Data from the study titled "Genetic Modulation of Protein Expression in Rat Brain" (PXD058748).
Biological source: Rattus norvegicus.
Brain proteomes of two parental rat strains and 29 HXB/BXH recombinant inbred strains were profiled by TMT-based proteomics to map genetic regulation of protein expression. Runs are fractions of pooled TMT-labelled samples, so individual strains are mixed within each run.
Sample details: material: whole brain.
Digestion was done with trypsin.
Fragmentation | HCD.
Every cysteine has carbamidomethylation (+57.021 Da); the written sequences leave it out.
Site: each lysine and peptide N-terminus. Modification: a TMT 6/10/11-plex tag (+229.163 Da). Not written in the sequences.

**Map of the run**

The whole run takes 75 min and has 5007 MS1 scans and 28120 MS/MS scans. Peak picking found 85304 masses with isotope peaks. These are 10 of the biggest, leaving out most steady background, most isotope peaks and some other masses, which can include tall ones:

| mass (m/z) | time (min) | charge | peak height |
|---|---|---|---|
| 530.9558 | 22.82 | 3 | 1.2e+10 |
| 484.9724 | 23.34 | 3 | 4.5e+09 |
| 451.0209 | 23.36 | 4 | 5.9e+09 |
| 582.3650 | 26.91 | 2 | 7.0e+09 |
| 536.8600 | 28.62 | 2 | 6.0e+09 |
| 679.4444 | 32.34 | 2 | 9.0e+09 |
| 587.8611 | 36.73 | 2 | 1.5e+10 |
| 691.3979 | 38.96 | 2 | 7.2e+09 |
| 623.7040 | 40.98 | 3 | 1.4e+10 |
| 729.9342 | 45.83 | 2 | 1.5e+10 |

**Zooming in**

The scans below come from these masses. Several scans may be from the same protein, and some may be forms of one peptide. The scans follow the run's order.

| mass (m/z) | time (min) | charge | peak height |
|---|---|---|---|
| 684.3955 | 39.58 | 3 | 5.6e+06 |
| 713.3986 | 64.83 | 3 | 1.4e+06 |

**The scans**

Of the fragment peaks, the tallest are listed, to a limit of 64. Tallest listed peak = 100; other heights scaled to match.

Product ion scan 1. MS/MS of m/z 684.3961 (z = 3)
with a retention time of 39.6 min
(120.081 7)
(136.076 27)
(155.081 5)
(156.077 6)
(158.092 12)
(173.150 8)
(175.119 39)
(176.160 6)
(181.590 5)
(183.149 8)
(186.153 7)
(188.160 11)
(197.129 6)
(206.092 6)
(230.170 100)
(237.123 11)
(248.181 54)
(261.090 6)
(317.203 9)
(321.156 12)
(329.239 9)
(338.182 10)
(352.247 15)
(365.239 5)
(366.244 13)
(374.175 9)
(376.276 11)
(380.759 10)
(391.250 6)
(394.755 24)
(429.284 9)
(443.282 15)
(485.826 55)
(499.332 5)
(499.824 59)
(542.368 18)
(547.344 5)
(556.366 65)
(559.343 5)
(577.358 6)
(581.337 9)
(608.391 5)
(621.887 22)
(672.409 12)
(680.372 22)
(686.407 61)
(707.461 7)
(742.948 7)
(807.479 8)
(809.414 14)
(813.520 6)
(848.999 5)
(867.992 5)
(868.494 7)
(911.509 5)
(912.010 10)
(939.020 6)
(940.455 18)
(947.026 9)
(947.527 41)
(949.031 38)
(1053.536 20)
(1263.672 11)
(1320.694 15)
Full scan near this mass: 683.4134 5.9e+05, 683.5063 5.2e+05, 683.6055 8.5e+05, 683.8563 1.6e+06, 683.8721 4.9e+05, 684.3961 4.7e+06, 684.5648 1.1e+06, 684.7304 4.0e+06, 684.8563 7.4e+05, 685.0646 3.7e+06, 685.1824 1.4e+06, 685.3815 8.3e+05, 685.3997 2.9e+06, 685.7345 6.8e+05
Top hit: SGKGPILMELQTYR
How sure: 99%
Close rivals: none found
Source protein: Pyruvate dehydrogenase E1 component subunit alpha, somatic form, mitochondrial (Pdha1, P26284)
Ion assignments: {"136.08": "imm. Y", "155.08": "GP internal", "158.09": "y1-NH3", "175.12": "y1", "230.17": "cleaved tag", "261.09": "ME internal", "317.20": "b1", "321.16": "y2-NH3", "338.18": "y2", "366.24": "b3++", "374.18": "LME internal", "394.76": "b4++", "443.28": "b5++", "499.82": "b6++", "556.37": "b7++", "621.89": "b8++", "680.37": "y5", "686.41": "b9++", "742.95": "b10++", "809.41": "y6", "867.99": "y13++", "868.49": "y13++ M+1", "940.46": "y7", "1053.54": "y8", "1263.67": "y10", "1320.69": "y11"}

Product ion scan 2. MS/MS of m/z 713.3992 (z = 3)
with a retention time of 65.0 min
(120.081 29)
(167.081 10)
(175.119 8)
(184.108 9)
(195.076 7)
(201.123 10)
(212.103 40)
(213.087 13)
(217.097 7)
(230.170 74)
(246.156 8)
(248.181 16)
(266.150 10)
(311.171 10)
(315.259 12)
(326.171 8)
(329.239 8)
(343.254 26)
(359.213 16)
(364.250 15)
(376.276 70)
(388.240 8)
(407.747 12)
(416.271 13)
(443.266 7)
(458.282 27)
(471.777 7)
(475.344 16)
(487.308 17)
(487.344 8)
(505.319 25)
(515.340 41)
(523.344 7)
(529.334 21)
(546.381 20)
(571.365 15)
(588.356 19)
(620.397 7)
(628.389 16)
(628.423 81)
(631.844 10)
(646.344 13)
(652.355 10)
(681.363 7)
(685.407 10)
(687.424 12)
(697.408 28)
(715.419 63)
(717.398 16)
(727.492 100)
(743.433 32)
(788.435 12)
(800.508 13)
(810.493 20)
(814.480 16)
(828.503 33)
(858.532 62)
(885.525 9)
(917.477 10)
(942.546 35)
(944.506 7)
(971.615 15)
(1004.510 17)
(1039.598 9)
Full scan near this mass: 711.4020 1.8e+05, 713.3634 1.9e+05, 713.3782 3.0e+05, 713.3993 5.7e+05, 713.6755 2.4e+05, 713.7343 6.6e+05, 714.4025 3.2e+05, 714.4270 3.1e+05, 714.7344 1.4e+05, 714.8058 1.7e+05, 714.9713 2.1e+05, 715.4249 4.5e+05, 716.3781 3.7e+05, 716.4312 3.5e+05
Top hit: VSVIVMLVSEAEM(+15.99)EK
How sure: 99%
Close rivals: none found
Source protein: Tyrosine-protein phosphatase non-receptor type 23 (Ptpn23, F1M951)
Ion assignments: {"230.17": "cleaved tag", "329.24": "b1", "376.28": "y1", "416.27": "b2", "443.27": "VIVM internal", "487.31": "y2-H2O", "487.34": "a3", "505.32": "y2", "515.34": "b3", "588.36": "y3-CH4SO", "628.42": "b4", "652.36": "y3", "717.40": "y4-CH4SO", "727.49": "b5", "788.44": "y5-CH4SO", "858.53": "b6", "917.48": "y6-CH4SO", "971.62": "b7", "1004.51": "y7-CH4SO"}

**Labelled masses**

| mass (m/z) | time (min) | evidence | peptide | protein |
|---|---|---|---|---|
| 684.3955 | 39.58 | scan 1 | SGKGPILMELQTYR | Pdha1 |
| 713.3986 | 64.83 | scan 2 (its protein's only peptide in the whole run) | VSVIVMLVSEAEM(+15.99)EK | Ptpn23 (rests on one peptide) |